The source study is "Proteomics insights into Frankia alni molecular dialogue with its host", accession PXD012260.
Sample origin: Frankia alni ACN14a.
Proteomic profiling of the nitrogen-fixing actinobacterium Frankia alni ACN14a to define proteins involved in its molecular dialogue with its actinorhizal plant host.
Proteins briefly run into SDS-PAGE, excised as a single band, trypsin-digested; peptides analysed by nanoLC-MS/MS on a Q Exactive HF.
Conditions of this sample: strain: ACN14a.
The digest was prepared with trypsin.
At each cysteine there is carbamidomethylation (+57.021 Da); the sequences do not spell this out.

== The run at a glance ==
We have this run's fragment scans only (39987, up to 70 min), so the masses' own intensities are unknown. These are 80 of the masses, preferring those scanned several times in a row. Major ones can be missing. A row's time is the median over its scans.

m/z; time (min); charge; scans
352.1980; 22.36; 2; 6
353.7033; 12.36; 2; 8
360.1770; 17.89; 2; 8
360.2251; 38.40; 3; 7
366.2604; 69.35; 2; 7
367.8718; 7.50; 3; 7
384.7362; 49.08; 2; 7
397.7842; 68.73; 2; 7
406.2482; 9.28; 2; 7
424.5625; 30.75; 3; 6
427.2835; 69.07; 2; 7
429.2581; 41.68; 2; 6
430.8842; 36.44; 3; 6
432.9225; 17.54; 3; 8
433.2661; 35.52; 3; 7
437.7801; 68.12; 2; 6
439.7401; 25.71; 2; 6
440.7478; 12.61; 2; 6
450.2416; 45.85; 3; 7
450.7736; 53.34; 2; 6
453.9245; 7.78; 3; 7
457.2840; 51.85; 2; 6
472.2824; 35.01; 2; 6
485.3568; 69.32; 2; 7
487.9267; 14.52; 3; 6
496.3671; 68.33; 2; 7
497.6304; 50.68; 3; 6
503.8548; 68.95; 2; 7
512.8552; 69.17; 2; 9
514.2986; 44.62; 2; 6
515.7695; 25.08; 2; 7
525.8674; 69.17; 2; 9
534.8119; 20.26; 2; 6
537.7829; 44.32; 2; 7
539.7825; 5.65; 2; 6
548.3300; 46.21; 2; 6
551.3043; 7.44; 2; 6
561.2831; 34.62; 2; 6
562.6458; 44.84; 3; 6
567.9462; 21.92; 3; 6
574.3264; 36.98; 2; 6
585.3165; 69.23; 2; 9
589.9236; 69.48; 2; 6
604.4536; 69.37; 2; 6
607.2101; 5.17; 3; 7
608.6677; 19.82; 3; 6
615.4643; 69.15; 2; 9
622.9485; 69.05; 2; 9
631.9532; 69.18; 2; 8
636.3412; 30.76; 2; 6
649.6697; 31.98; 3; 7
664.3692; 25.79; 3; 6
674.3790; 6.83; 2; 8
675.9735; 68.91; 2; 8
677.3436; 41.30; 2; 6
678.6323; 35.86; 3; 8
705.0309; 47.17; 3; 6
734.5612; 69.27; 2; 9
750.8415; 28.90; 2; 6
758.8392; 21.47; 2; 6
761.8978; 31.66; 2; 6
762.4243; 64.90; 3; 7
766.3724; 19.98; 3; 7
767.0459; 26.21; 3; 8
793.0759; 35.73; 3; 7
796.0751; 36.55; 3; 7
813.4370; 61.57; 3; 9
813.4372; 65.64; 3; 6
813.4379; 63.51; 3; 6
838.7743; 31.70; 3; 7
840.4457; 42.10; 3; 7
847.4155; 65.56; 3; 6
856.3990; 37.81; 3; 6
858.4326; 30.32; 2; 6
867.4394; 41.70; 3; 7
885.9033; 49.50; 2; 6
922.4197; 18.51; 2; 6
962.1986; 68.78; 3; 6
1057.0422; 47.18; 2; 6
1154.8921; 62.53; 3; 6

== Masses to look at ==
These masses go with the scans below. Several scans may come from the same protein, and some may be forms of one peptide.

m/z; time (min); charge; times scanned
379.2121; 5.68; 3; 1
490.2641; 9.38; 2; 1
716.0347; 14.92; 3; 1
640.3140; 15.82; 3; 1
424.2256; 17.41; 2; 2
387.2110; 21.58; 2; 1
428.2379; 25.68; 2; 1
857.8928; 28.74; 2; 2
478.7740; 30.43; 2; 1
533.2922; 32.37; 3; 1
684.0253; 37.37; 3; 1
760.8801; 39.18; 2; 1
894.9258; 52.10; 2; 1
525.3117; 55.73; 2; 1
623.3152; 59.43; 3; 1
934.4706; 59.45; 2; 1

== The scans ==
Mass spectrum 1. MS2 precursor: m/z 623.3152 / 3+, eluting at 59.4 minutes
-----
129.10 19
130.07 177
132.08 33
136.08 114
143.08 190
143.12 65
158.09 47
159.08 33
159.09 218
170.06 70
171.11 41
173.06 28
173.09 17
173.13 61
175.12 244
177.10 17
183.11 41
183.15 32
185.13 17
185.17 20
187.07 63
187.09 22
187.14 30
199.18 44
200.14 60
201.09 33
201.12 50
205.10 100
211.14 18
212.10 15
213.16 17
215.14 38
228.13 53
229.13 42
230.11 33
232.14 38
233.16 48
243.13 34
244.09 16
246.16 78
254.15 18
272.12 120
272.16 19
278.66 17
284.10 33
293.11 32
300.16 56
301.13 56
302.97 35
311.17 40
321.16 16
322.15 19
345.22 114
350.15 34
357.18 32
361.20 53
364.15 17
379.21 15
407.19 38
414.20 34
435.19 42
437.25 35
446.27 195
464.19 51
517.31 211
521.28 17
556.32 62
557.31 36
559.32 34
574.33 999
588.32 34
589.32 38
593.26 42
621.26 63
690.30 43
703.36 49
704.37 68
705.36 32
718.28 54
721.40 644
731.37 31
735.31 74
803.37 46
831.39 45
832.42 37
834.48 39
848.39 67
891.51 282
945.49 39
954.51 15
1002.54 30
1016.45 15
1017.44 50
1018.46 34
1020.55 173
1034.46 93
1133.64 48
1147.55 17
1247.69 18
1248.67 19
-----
Identified fragments:
mz,ion
175.12,y1 +R
246.16,y2 +A
345.22,y3 +V
446.27,y4 +T
517.31,y5 +A
574.33,y6 +G
721.40,y7 +F
361.20,y7++
834.48,y8 +L
891.51,y9 +G
1020.55,y10 +E
1133.64,y11 +I
1247.69,y12 +N
143.08,b2 +AA
272.12,b3 +E
435.19,b4 +Y
621.26,b5 +W
735.31,b6 +N
848.39,b7 +I
1034.46,b9 +EG
1147.55,b10 +L
158.09,y1-NH3
229.13,y2-NH3
556.32,y6-H2O
557.31,y6-NH3
278.66,y6-H2O++
704.37,y7-NH3
437.25,y9-H2O++
1002.54,y10-H2O
718.28,b6-NH3
1016.45,b9-H2O
1017.44,b9-NH3
407.19,a4
143.12,int(GL-CO)
159.08,int(EG-CO)
171.11,int(GL)
173.09,int(AT)
173.13,int(TV-CO)
177.10,int(FG-CO)
183.11,int(TV-H2O)
187.07,int(EG)
200.14,int(NI-CO)
201.09,int(AE)
201.12,int(TV)
205.10,int(FG)
212.10,int(GAT-H2O)
215.14,int(IE-CO)
228.13,int(NI)
230.11,int(GAT)
243.13,int(IE)
293.11,int(EY)
300.16,int(IEG)
357.18,int(NIE)
364.15,int(AEY)
464.19,int(YWN)
136.08,imm. Y
159.09,imm. W
Best candidate: AAEYWNIEGLFGATVAR, confident
From: DNA topoisomerase 1 (topA, Q0RBI4)

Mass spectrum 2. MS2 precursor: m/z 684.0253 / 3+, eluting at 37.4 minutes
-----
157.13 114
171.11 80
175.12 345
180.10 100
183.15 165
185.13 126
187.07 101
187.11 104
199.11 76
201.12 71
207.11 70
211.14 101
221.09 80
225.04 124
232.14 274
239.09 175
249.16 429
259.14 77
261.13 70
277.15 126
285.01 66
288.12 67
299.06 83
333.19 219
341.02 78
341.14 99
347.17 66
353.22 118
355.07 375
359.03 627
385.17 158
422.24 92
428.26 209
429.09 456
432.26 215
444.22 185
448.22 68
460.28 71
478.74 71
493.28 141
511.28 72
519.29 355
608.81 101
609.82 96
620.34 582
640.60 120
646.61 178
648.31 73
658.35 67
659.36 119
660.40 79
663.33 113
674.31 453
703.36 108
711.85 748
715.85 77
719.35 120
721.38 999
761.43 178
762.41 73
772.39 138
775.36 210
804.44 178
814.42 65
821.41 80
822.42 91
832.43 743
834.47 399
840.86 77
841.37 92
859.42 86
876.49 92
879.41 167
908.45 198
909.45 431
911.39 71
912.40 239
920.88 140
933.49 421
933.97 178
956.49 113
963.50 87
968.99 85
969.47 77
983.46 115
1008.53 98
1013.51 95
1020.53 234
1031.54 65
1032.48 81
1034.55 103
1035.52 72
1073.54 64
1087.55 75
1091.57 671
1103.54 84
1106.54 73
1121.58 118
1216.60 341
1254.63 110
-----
Identified fragments:
mz,ion
175.12,y1 +R
432.26,y4 +GVT
519.29,y5 +S
620.34,y6 +T
721.38,y7 +T
834.47,y8 +L
963.50,y9 +E
1020.53,y10 +G
1121.58,y11 +T
609.82,y12++ +P
968.99,y19++
185.13,b2 +IA
832.43,b8
1087.55,b11 +PTG
1216.60,b12 +E
608.81,b12++
259.14,y2-NH3
814.42,b8-H2O
1013.51,b10-NH3
157.13,a2
804.44,a8
288.12,int(TGE)
385.17,int(PTGE)
Best candidate: IATGRDFAPTGELTTSGVTR, confident
From: DNA topoisomerase 1 (topA, Q0RBI4)
Likely also present: LPCGDFSQYAHTPEDGTR (3+, m/z 684.30): b2 211.14, y3 333.19, y4 448.22, y6 674.31, y7 775.36, y9 983.46

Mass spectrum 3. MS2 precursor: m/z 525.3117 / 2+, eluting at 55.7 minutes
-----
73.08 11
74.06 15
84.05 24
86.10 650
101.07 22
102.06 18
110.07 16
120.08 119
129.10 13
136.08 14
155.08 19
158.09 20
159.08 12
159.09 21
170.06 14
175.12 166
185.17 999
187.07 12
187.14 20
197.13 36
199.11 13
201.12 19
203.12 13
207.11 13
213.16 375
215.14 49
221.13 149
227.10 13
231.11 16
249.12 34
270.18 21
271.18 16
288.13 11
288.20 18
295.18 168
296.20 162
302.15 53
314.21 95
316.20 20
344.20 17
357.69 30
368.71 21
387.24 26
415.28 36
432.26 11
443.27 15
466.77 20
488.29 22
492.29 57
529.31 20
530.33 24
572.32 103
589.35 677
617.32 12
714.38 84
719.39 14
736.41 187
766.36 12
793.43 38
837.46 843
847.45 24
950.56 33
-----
Identified fragments:
mz,ion
175.12,y1 +R
288.20,y2 +L
492.29,y4 +GF
589.35,y5 +P
295.18,y5++
736.41,y6 +F
368.71,y6++
837.46,y7 +T
950.56,y8 +I
213.16,b2 +VI
314.21,b3 +T
158.09,y1-NH3
271.18,y2-NH3
572.32,y5-NH3
719.39,y6-NH3
466.77,y8-H2O++
296.20,b3-H2O
443.27,b4-H2O
185.17,a2
155.08,int(PG)
187.14,int(IT-CO)
197.13,int(IT-H2O)
215.14,int(IT)
221.13,int(TF-CO)
231.11,int(TF-H2O)
249.12,int(TF)
302.15,int(FPG)
74.06,imm. T
86.10,imm. L/I
120.08,imm. F
Best candidate: VITFPGFLR, confident
From: DNA topoisomerase 1 (topA, Q0RBI4)

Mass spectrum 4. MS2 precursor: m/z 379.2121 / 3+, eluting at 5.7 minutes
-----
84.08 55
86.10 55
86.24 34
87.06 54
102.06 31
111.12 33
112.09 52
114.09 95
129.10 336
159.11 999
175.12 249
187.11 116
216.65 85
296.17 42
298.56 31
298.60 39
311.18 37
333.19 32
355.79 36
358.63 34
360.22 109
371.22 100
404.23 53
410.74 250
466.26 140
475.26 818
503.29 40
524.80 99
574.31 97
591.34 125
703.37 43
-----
Identified fragments:
mz,ion
175.12,y1 +R
591.34,y4 +PYR
296.17,y4++
360.22,y5++ +K
410.74,y6++ +T
475.26,y7++ +E
524.80,y8++ +V
187.11,b2 +SV
574.31,y4-NH3
466.26,y7-H2O++
159.11,a2
84.08,imm. K-NH3
102.06,imm. E
112.09,imm. R-NH3
Best candidate: SVETKPYRR, confident
From: DNA topoisomerase 1 (topA, Q0RBI4)

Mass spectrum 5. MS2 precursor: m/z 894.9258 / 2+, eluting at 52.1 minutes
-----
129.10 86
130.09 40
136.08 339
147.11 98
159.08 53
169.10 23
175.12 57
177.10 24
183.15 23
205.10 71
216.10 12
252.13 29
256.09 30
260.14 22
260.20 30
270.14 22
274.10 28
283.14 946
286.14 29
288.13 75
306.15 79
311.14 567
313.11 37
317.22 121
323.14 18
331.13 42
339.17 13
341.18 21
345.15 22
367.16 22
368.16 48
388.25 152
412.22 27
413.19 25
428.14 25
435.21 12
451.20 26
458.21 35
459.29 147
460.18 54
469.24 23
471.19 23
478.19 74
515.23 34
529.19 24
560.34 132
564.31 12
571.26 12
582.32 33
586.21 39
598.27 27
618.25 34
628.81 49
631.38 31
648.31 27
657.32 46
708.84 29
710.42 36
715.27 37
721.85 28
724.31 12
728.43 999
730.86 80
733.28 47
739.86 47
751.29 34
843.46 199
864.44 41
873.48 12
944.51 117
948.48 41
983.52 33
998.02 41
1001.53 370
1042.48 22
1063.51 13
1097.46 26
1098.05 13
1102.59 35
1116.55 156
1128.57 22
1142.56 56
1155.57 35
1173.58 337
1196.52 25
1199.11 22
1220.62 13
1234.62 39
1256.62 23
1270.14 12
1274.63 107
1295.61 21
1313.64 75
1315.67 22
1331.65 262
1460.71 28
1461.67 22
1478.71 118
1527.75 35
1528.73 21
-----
Identified fragments:
mz,ion
147.11,y1 +K
260.20,y2 +L
317.22,y3 +G
388.25,y4 +A
459.29,y5 +A
560.34,y6 +T
631.38,y7 +A
728.43,y8 +P
843.46,y9 +D
944.51,y10 +T
1001.53,y11 +G
1116.55,y12 +D
1173.58,y13 +G
1274.63,y14 +T
1331.65,y15 +G
1478.71,y16 +F
739.86,y16++
311.14,b2 +FY
458.21,b3 +F
515.23,b4 +G
129.10,y1-H2O
130.09,y1-NH3
710.42,y8-H2O
983.52,y11-H2O
1155.57,y13-H2O
1256.62,y14-H2O
628.81,y14-H2O++
1313.64,y15-H2O
657.32,y15-H2O++
1460.71,y16-H2O
730.86,y16-H2O++
598.27,b5-H2O
283.14,a2
159.08,int(GT)
169.10,int(PA)
177.10,int(FG-CO)
205.10,int(FG)
216.10,int(GTG)
252.13,int(PAT-H2O)
256.09,int(TGD-H2O)
270.14,int(PAT)
274.10,int(TGD)
288.13,int(FGT-H2O)
306.15,int(FGT)
331.13,int(GTGD)
341.18,int(PATA)
368.16,int(YFG)
412.22,int(PATAA)
469.24,int(PATAAG)
136.08,imm. Y
Best candidate: FYFGTGDGTDPATAAGLK, confident
From: DNA topoisomerase 1 (topA, Q0RBI4)

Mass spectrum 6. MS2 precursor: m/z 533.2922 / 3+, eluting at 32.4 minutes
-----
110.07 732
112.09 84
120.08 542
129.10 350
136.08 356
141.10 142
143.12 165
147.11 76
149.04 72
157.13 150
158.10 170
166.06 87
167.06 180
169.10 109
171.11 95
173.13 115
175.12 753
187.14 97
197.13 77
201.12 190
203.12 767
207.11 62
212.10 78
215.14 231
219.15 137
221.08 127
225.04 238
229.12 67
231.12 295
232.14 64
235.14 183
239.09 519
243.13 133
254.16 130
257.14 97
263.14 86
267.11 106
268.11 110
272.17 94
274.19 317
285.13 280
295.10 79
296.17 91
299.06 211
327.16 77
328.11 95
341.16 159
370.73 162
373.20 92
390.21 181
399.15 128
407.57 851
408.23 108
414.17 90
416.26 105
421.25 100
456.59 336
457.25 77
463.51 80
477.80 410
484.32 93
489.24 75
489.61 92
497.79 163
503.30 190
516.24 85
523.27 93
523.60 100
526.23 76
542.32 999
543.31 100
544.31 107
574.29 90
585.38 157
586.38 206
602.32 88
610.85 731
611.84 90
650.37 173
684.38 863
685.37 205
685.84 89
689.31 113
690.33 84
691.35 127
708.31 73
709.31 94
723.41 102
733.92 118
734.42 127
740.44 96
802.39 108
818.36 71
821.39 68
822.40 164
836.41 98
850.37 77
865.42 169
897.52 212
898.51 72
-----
Identified fragments:
mz,ion
175.12,y1 +R
370.73,y6++
421.25,y7++ +T
477.80,y8++ +I
542.32,y9++ +E
610.85,y10++ +H
407.57,y10+++
684.38,y11++ +F
456.59,y11+++
733.92,y12++ +V
231.12,b2 +MV
203.12,a2
110.07,imm. H
112.09,imm. R-NH3
120.08,imm. F
734.42,y12++ iso1
Best candidate: MVFHEITPQAIRR, confident
From: DNA topoisomerase 1 (topA, Q0RBI4)

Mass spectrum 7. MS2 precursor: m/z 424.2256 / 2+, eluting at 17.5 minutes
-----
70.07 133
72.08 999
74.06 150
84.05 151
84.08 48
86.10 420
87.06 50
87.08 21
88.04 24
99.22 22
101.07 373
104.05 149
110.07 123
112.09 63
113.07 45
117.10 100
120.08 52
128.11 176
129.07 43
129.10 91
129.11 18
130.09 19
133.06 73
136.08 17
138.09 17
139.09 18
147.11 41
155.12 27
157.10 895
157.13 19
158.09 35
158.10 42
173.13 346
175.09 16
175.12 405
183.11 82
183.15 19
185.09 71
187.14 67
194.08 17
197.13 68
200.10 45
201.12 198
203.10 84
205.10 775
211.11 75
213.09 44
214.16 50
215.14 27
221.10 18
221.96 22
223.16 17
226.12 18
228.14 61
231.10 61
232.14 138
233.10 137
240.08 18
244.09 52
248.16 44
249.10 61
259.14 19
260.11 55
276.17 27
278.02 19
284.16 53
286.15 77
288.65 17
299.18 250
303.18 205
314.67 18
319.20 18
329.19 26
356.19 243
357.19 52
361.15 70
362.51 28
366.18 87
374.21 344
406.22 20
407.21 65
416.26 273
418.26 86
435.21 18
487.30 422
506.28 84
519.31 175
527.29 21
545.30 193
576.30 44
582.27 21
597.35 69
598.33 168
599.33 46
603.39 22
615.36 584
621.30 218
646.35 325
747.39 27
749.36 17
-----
Identified fragments:
mz,ion
175.12,y1 +R
303.18,y2 +Q
374.21,y3 +A
487.30,y4 +I
615.36,y5 +Q
233.10,b2 +TM
361.15,b3 +Q
158.09,y1-NH3
286.15,y2-NH3
357.19,y3-NH3
598.33,y5-NH3
74.06,a1
205.10,a2
84.05,imm. Q-NH3
86.10,imm. L/I
101.07,imm. Q
104.05,imm. M
112.09,imm. R-NH3
129.11,imm. R
Best candidate: TMQIAQR, fairly confident
From: DNA topoisomerase 1 (topA, Q0RBI4)

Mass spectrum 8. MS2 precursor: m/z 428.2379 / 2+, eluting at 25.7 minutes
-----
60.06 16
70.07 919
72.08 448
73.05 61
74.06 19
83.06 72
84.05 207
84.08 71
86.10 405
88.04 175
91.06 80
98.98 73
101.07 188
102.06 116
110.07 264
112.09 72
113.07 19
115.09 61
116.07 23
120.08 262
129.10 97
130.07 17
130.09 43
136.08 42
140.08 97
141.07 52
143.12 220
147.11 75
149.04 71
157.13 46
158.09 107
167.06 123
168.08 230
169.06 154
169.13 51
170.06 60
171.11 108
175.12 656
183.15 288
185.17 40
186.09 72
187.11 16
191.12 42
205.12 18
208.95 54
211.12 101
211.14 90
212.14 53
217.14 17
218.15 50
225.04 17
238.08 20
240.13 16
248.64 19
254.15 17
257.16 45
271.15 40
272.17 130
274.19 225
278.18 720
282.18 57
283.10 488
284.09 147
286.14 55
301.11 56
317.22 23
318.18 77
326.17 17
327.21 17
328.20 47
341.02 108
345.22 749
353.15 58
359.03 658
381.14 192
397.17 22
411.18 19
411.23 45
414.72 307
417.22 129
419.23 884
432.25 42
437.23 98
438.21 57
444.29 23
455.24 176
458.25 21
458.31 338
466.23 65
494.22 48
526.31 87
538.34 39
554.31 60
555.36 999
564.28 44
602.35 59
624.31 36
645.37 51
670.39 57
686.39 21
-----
Identified fragments:
mz,ion
175.12,y1 +R
274.19,y2 +V
345.22,y3 +A
458.31,y4 +L
555.36,y5 +P
278.18,y5++
670.39,y6 +D
186.09,b2 +QG
301.11,b3 +D
257.16,y2-NH3
327.21,y3-H2O
328.20,y3-NH3
538.34,y5-NH3
168.08,b2-H2O
169.06,b2-NH3
283.10,b3-H2O
284.09,b3-NH3
381.14,b4-NH3
494.22,b5-NH3
564.28,b6-H2O
101.07,a1
158.09,a2
419.23,precursor-H2O++
143.12,int(AV-CO)
171.11,int(AV)
183.15,int(PL-CO)
211.14,int(PL)
282.18,int(PLA)
326.17,int(DPL)
70.07,imm. P
72.08,imm. V
84.05,imm. Q-NH3
86.10,imm. L/I
88.04,imm. D
112.09,imm. R-NH3
Best candidate: QGDPLAVR, confident
From: DNA topoisomerase 1 (topA, Q0RBI4)

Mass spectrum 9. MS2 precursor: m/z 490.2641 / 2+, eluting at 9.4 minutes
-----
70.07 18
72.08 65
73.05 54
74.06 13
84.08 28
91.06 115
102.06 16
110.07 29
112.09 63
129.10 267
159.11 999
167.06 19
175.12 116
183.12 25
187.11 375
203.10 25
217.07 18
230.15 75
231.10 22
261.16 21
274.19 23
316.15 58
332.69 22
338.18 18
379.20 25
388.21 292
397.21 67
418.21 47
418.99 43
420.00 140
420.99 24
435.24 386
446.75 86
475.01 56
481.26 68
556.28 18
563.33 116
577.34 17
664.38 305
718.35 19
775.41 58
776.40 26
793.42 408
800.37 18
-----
Against scan 4, this peptide measures about 156.10 Da lighter. The peaks in common include scan 4's b2 and y1. Moved by the same mass, divided by the ion's charge: that scan's y4 to 435.24 (y3 here), y6++ to 332.69 (y5++ here), y7++ to 397.21 (y6++ here), y8++ to 446.75 (y7++ here).
Identified fragments:
mz,ion
175.12,y1 +R
338.18,y2 +Y
435.24,y3 +P
563.33,y4 +K
664.38,y5 +T
332.69,y5++
793.42,y6 +E
397.21,y6++
446.75,y7++ +V
187.11,b2 +SV
316.15,b3 +E
418.21,y3-NH3
775.41,y6-H2O
388.21,y6-H2O++
159.11,a2
481.26,precursor-H2O++
203.10,int(ET-CO)
230.15,int(TK)
231.10,int(ET)
70.07,imm. P
72.08,imm. V
74.06,imm. T
84.08,imm. K-NH3
102.06,imm. E
112.09,imm. R-NH3
Best candidate: SVETKPYR, confident
From: DNA topoisomerase 1 (topA, Q0RBI4)

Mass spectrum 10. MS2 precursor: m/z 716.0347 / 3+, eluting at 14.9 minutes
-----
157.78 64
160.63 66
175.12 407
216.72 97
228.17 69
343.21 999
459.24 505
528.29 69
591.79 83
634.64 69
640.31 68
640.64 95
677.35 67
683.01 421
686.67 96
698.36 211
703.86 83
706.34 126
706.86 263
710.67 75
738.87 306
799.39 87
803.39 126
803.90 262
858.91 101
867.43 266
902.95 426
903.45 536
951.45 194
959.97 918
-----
Identified fragments:
mz,ion
175.12,y1 +R
459.24,y3 +HF
799.39,y7
738.87,y13++
803.39,y14++ +E
867.43,y15++ +Q
902.95,y16++ +A
959.97,y17++ +N
640.31,y17+++
683.01,y18+++ +K
228.17,b2 +VK
858.91,y15-NH3++
951.45,y17-NH3++
640.64,y17+++ iso1
903.45,y16++ iso1
Best candidate: VKNAQEAHEAIRPAGDHFR, fairly confident
From: DNA topoisomerase 1 (topA, Q0RBI4)

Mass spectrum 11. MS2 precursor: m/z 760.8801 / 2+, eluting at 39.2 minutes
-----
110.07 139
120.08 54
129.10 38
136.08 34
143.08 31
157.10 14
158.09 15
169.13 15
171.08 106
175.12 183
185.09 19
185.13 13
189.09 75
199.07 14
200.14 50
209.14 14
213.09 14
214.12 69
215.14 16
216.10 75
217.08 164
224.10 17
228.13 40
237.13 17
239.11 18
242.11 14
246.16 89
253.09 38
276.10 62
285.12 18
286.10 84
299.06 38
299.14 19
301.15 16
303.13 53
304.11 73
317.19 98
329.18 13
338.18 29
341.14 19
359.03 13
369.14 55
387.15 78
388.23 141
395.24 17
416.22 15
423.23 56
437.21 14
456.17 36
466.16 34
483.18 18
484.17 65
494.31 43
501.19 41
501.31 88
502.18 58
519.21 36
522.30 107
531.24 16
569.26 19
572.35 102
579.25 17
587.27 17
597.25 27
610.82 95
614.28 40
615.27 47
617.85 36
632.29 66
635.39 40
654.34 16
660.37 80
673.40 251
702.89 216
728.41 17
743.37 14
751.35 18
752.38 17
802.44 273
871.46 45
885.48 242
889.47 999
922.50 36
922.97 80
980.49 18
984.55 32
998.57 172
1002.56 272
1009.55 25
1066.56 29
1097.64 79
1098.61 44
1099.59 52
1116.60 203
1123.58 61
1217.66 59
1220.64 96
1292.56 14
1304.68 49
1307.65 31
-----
Identified fragments:
mz,ion
175.12,y1 +R
246.16,y2 +A
317.19,y3 +A
388.23,y4 +A
501.31,y5 +L
572.35,y6 +A
673.40,y7 +T
802.44,y8 +E
889.47,y9 +S
1002.56,y10 +L
1116.60,y11 +N
1217.66,y12 +T
1304.68,y13 +S
217.08,b2 +TD
304.11,b3 +S
519.21,b5 +TN
632.29,b6 +L
158.09,y1-NH3
871.46,y9-H2O
984.55,y10-H2O
199.07,b2-H2O
286.10,b3-H2O
387.15,b4-H2O
501.19,b5-H2O
502.18,b5-NH3
614.28,b6-H2O
615.27,b6-NH3
189.09,a2
143.08,int(AA)
200.14,int(NL-CO)
214.12,int(AAA)
216.10,int(TN)
228.13,int(NL)
285.12,int(STN-H2O)
303.13,int(STN)
329.18,int(TNL)
416.22,int(STNL)
Best candidate: TDSTNLSETALAAAR, confident
From: DNA topoisomerase 1 (topA, Q0RBI4)
Likely also present: LATHVLPSVGQLER (2+, m/z 760.43): b2 185.13, b4 423.23, b5 522.30, b6 635.39, y8 885.48, y9 998.57

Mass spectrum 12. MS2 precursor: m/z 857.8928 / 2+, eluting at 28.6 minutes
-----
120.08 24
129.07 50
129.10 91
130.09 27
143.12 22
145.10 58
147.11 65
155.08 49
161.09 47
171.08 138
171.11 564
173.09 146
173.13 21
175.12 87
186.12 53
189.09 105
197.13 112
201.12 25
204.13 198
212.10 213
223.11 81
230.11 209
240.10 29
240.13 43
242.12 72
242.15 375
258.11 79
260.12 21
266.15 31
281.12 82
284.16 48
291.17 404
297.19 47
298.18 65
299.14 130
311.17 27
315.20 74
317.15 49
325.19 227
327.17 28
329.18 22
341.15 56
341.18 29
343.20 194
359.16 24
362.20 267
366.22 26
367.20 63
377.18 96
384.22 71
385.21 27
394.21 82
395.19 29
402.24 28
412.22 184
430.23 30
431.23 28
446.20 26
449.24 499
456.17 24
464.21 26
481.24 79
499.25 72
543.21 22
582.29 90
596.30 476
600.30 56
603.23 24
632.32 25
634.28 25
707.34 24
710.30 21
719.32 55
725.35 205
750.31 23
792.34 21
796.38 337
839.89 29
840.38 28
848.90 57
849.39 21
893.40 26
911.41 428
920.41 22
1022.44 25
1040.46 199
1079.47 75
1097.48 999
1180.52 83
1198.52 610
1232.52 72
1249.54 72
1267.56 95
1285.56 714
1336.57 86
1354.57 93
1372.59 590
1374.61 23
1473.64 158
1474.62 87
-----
Identified fragments:
mz,ion
147.11,y1 +K
204.13,y2 +G
291.17,y3 +S
362.20,y4 +A
449.24,y5 +S
596.30,y6 +F
725.35,y7 +E
796.38,y8 +A
911.41,y9 +D
1040.46,y10 +E
1097.48,y11 +G
1198.52,y12 +T
1285.56,y13 +S
1372.59,y14 +S
1473.64,y15 +T
171.11,b2 +LG
242.15,b3 +A
343.20,b4 +T
430.23,b5 +S
129.10,y1-H2O
130.09,y1-NH3
186.12,y2-H2O
431.23,y5-H2O
707.34,y7-H2O
893.40,y9-H2O
1022.44,y10-H2O
1079.47,y11-H2O
1180.52,y12-H2O
634.28,y13-H2O++
1354.57,y14-H2O
792.34,y17-H2O++
325.19,b4-H2O
412.22,b5-H2O
499.25,b6-H2O
600.30,b7-H2O
143.12,a2
315.20,a4
402.24,a5
129.07,int(GA)
145.10,int(AT-CO)
155.08,int(AT-H2O)
161.09,int(TS-CO)
171.08,int(TS-H2O)
173.09,int(AT)
189.09,int(TS)
212.10,int(GAT-H2O)
230.11,int(GAT)
242.12,int(ATS-H2O)
260.12,int(ATS)
317.15,int(GATS)
120.08,imm. F
Best candidate: LGATSSTGEDAEFSASGK, confident
From: DNA topoisomerase 1 (topA, Q0RBI4)

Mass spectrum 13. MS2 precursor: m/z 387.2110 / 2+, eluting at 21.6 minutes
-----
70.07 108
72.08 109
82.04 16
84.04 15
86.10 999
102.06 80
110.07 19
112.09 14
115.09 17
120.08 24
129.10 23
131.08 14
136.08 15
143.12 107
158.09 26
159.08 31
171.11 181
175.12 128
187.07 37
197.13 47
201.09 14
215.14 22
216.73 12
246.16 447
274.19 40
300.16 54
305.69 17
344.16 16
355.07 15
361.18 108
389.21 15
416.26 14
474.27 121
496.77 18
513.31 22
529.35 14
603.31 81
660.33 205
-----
Identified fragments:
mz,ion
175.12,y1 +R
246.16,y2 +A
361.18,y3 +D
474.27,y4 +I
603.31,y5 +E
660.33,y6 +G
171.11,b2 +LG
300.16,b3 +E
158.09,y1-NH3
344.16,y3-NH3
143.12,a2
159.08,int(GE-CO)
187.07,int(GE)
84.04,imm. E-H2O
86.10,imm. L/I
102.06,imm. E
112.09,imm. R-NH3
Best candidate: LGEIDAR, confident
From: DNA topoisomerase 1 (topA, Q0RBI4)

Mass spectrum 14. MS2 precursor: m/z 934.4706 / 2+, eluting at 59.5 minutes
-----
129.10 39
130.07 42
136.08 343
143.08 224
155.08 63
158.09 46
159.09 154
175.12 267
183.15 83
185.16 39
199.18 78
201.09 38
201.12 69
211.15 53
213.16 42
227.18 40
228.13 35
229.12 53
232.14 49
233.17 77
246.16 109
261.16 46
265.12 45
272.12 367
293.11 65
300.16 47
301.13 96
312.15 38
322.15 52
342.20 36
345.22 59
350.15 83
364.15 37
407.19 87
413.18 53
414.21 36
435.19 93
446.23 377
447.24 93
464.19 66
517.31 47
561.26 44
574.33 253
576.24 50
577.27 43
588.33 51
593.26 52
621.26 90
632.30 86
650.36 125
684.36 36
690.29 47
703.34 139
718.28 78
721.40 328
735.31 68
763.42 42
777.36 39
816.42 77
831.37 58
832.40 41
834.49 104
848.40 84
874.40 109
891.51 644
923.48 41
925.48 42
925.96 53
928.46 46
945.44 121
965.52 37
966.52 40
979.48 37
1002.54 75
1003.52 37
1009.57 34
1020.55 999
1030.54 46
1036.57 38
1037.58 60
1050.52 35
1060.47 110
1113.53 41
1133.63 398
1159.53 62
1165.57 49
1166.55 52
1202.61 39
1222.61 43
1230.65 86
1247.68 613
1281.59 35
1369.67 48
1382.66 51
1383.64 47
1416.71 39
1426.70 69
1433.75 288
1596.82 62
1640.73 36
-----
Same neutral mass as scan 1, at another charge and at about the same time. The peaks in common include scan 1's y5, y6, y7, y8, y9, y10, y11 and y12.
Identified fragments:
mz,ion
175.12,y1 +R
246.16,y2 +A
345.22,y3 +V
517.31,y5 +AT
574.33,y6 +G
721.40,y7 +F
834.49,y8 +L
891.51,y9 +G
1020.55,y10 +E
1133.63,y11 +I
1247.68,y12 +N
1433.75,y13 +W
1596.82,y14 +Y
143.08,b2 +AA
272.12,b3 +E
435.19,b4 +Y
621.26,b5 +W
735.31,b6 +N
848.40,b7 +I
158.09,y1-NH3
1002.54,y10-H2O
1003.52,y10-NH3
1230.65,y12-NH3
718.28,b6-NH3
831.37,b7-NH3
407.19,a4
925.96,precursor-NH3++
201.09,int(AE)
201.12,int(TV)
228.13,int(NI)
233.17,int(LF-CO)
261.16,int(LF)
265.12,int(EY-CO)
293.11,int(EY)
300.16,int(IEG)
301.13,int(WN)
322.15,int(YW-CO)
350.15,int(YW)
364.15,int(AEY)
464.19,int(YWN)
136.08,imm. Y
159.09,imm. W
Best candidate: AAEYWNIEGLFGATVAR, confident
From: DNA topoisomerase 1 (topA, Q0RBI4)

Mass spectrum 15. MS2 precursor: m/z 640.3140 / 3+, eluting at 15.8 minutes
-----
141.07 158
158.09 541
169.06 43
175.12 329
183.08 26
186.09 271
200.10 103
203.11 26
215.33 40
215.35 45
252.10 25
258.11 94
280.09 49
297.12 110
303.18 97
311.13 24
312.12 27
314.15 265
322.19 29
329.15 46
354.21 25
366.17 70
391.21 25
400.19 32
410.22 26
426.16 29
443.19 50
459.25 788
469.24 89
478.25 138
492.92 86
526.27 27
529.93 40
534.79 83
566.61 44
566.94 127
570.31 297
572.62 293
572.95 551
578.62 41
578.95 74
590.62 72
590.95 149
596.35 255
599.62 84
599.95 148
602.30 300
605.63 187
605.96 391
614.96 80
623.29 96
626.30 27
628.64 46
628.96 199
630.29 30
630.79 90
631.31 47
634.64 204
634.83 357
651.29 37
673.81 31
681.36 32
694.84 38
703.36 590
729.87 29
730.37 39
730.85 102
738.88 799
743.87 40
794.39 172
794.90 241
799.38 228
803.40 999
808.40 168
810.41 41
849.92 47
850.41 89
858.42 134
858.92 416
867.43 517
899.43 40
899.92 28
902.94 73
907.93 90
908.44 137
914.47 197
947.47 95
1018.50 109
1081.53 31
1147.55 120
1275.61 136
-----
Against scan 10, this peptide measures about 227.16 Da lighter. Shared peaks include that scan's y1, y3, y7, y13++, y14++, y15++ and y16++.
Identified fragments:
mz,ion
175.12,y1 +R
322.19,y2 +F
459.25,y3 +H
799.38,y7
400.19,y7++
478.25,y8++ +R
534.79,y9++ +I
570.31,y10++ +A
634.83,y11++ +E
703.36,y12++ +H
738.88,y13++ +A
803.40,y14++ +E
867.43,y15++ +Q
578.62,y15+++
902.94,y16++ +A
602.30,y16+++
186.09,b2 +NA
314.15,b3 +Q
443.19,b4 +E
651.29,b6 +AH
730.85,b14++
469.24,y8-H2O++
526.27,y9-NH3++
694.84,y12-NH3++
729.87,y13-H2O++
730.37,y13-NH3++
794.39,y14-H2O++
858.42,y15-H2O++
858.92,y15-NH3++
169.06,b2-NH3
297.12,b3-NH3
426.16,b4-NH3
158.09,a2
623.29,a6
634.64,precursor-NH3+++
200.10,int(AQ)
258.11,int(QE)
329.15,int(AQE)
578.95,y15+++ iso1
794.90,y14-H2O++ iso1
Best candidate: NAQEAHEAIRPAGDHFR, confident
From: DNA topoisomerase 1 (topA, Q0RBI4)

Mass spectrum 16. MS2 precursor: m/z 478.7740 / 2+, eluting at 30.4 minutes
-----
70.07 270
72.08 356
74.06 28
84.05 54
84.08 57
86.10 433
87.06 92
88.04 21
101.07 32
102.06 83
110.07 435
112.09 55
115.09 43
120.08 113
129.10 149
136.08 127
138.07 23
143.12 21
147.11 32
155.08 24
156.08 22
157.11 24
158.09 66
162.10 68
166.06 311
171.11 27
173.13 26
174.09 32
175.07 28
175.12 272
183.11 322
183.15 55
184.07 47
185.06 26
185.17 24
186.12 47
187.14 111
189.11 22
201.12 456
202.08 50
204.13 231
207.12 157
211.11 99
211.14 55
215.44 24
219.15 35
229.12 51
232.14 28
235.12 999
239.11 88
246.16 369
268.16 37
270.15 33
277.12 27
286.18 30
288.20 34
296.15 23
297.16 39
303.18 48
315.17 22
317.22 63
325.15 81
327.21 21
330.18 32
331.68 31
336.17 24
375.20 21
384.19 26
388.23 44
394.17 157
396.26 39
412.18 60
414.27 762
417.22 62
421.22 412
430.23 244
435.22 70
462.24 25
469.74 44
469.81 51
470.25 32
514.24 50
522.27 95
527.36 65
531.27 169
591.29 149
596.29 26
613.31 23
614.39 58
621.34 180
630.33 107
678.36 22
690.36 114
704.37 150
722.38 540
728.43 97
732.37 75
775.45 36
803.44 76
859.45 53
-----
Identified fragments:
mz,ion
147.11,y1 +K
204.13,y2 +G
317.22,y3 +L
414.27,y4 +P
527.36,y5 +I
614.39,y6 +S
728.43,y7 +N
229.12,b2 +EV
129.10,y1-H2O
186.12,y2-H2O
396.26,y4-H2O
211.11,b2-H2O
325.15,b3-H2O
412.18,b4-H2O
102.06,a1
201.12,a2
315.17,a3
268.16,int(PLG)
70.07,imm. P
72.08,imm. V
84.05,imm. E-H2O
84.08,imm. K-NH3
86.10,imm. L/I
87.06,imm. N
Best candidate: EVNSIPLGK, confident
From: DNA topoisomerase 1 (topA, Q0RBI4)
Likely also present: YGRVDVLVNNAGR (3+, m/z 478.26): y1 175.12, y2 232.14, y3 303.18, y4 417.22, y5 531.27, b5 591.29, y6 630.33, b6 690.36, b7 803.44

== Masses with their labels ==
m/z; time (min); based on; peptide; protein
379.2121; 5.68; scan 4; SVETKPYRR; topA
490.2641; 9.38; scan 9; SVETKPYR; topA
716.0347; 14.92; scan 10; VKNAQEAHEAIRPAGDHFR; topA
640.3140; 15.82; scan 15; NAQEAHEAIRPAGDHFR; topA
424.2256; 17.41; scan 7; TMQIAQR; topA
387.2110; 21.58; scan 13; LGEIDAR; topA
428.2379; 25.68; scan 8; QGDPLAVR; topA
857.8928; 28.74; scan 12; LGATSSTGEDAEFSASGK; topA
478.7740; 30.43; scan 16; EVNSIPLGK; topA
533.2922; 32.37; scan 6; MVFHEITPQAIRR; topA
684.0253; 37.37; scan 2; IATGRDFAPTGELTTSGVTR; topA
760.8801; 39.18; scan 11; TDSTNLSETALAAAR; topA
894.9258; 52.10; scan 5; FYFGTGDGTDPATAAGLK; topA
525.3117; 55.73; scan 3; VITFPGFLR; topA
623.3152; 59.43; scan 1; AAEYWNIEGLFGATVAR; topA
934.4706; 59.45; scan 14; AAEYWNIEGLFGATVAR; topA

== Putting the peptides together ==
- Scans 1, 2, 3, 4, 5, 6, 7, 8, 9, 10, 11, 12, 13, 14, 15 and 16: 15 peptides of DNA topoisomerase 1 (topA, Q0RBI4). These scans cover residues 163-175, 242-258, 294-313, 335-343, 369-375, 387-401, 424-442, 483-509, 534-541, 646-663 and 670-685 of its 1036 residues.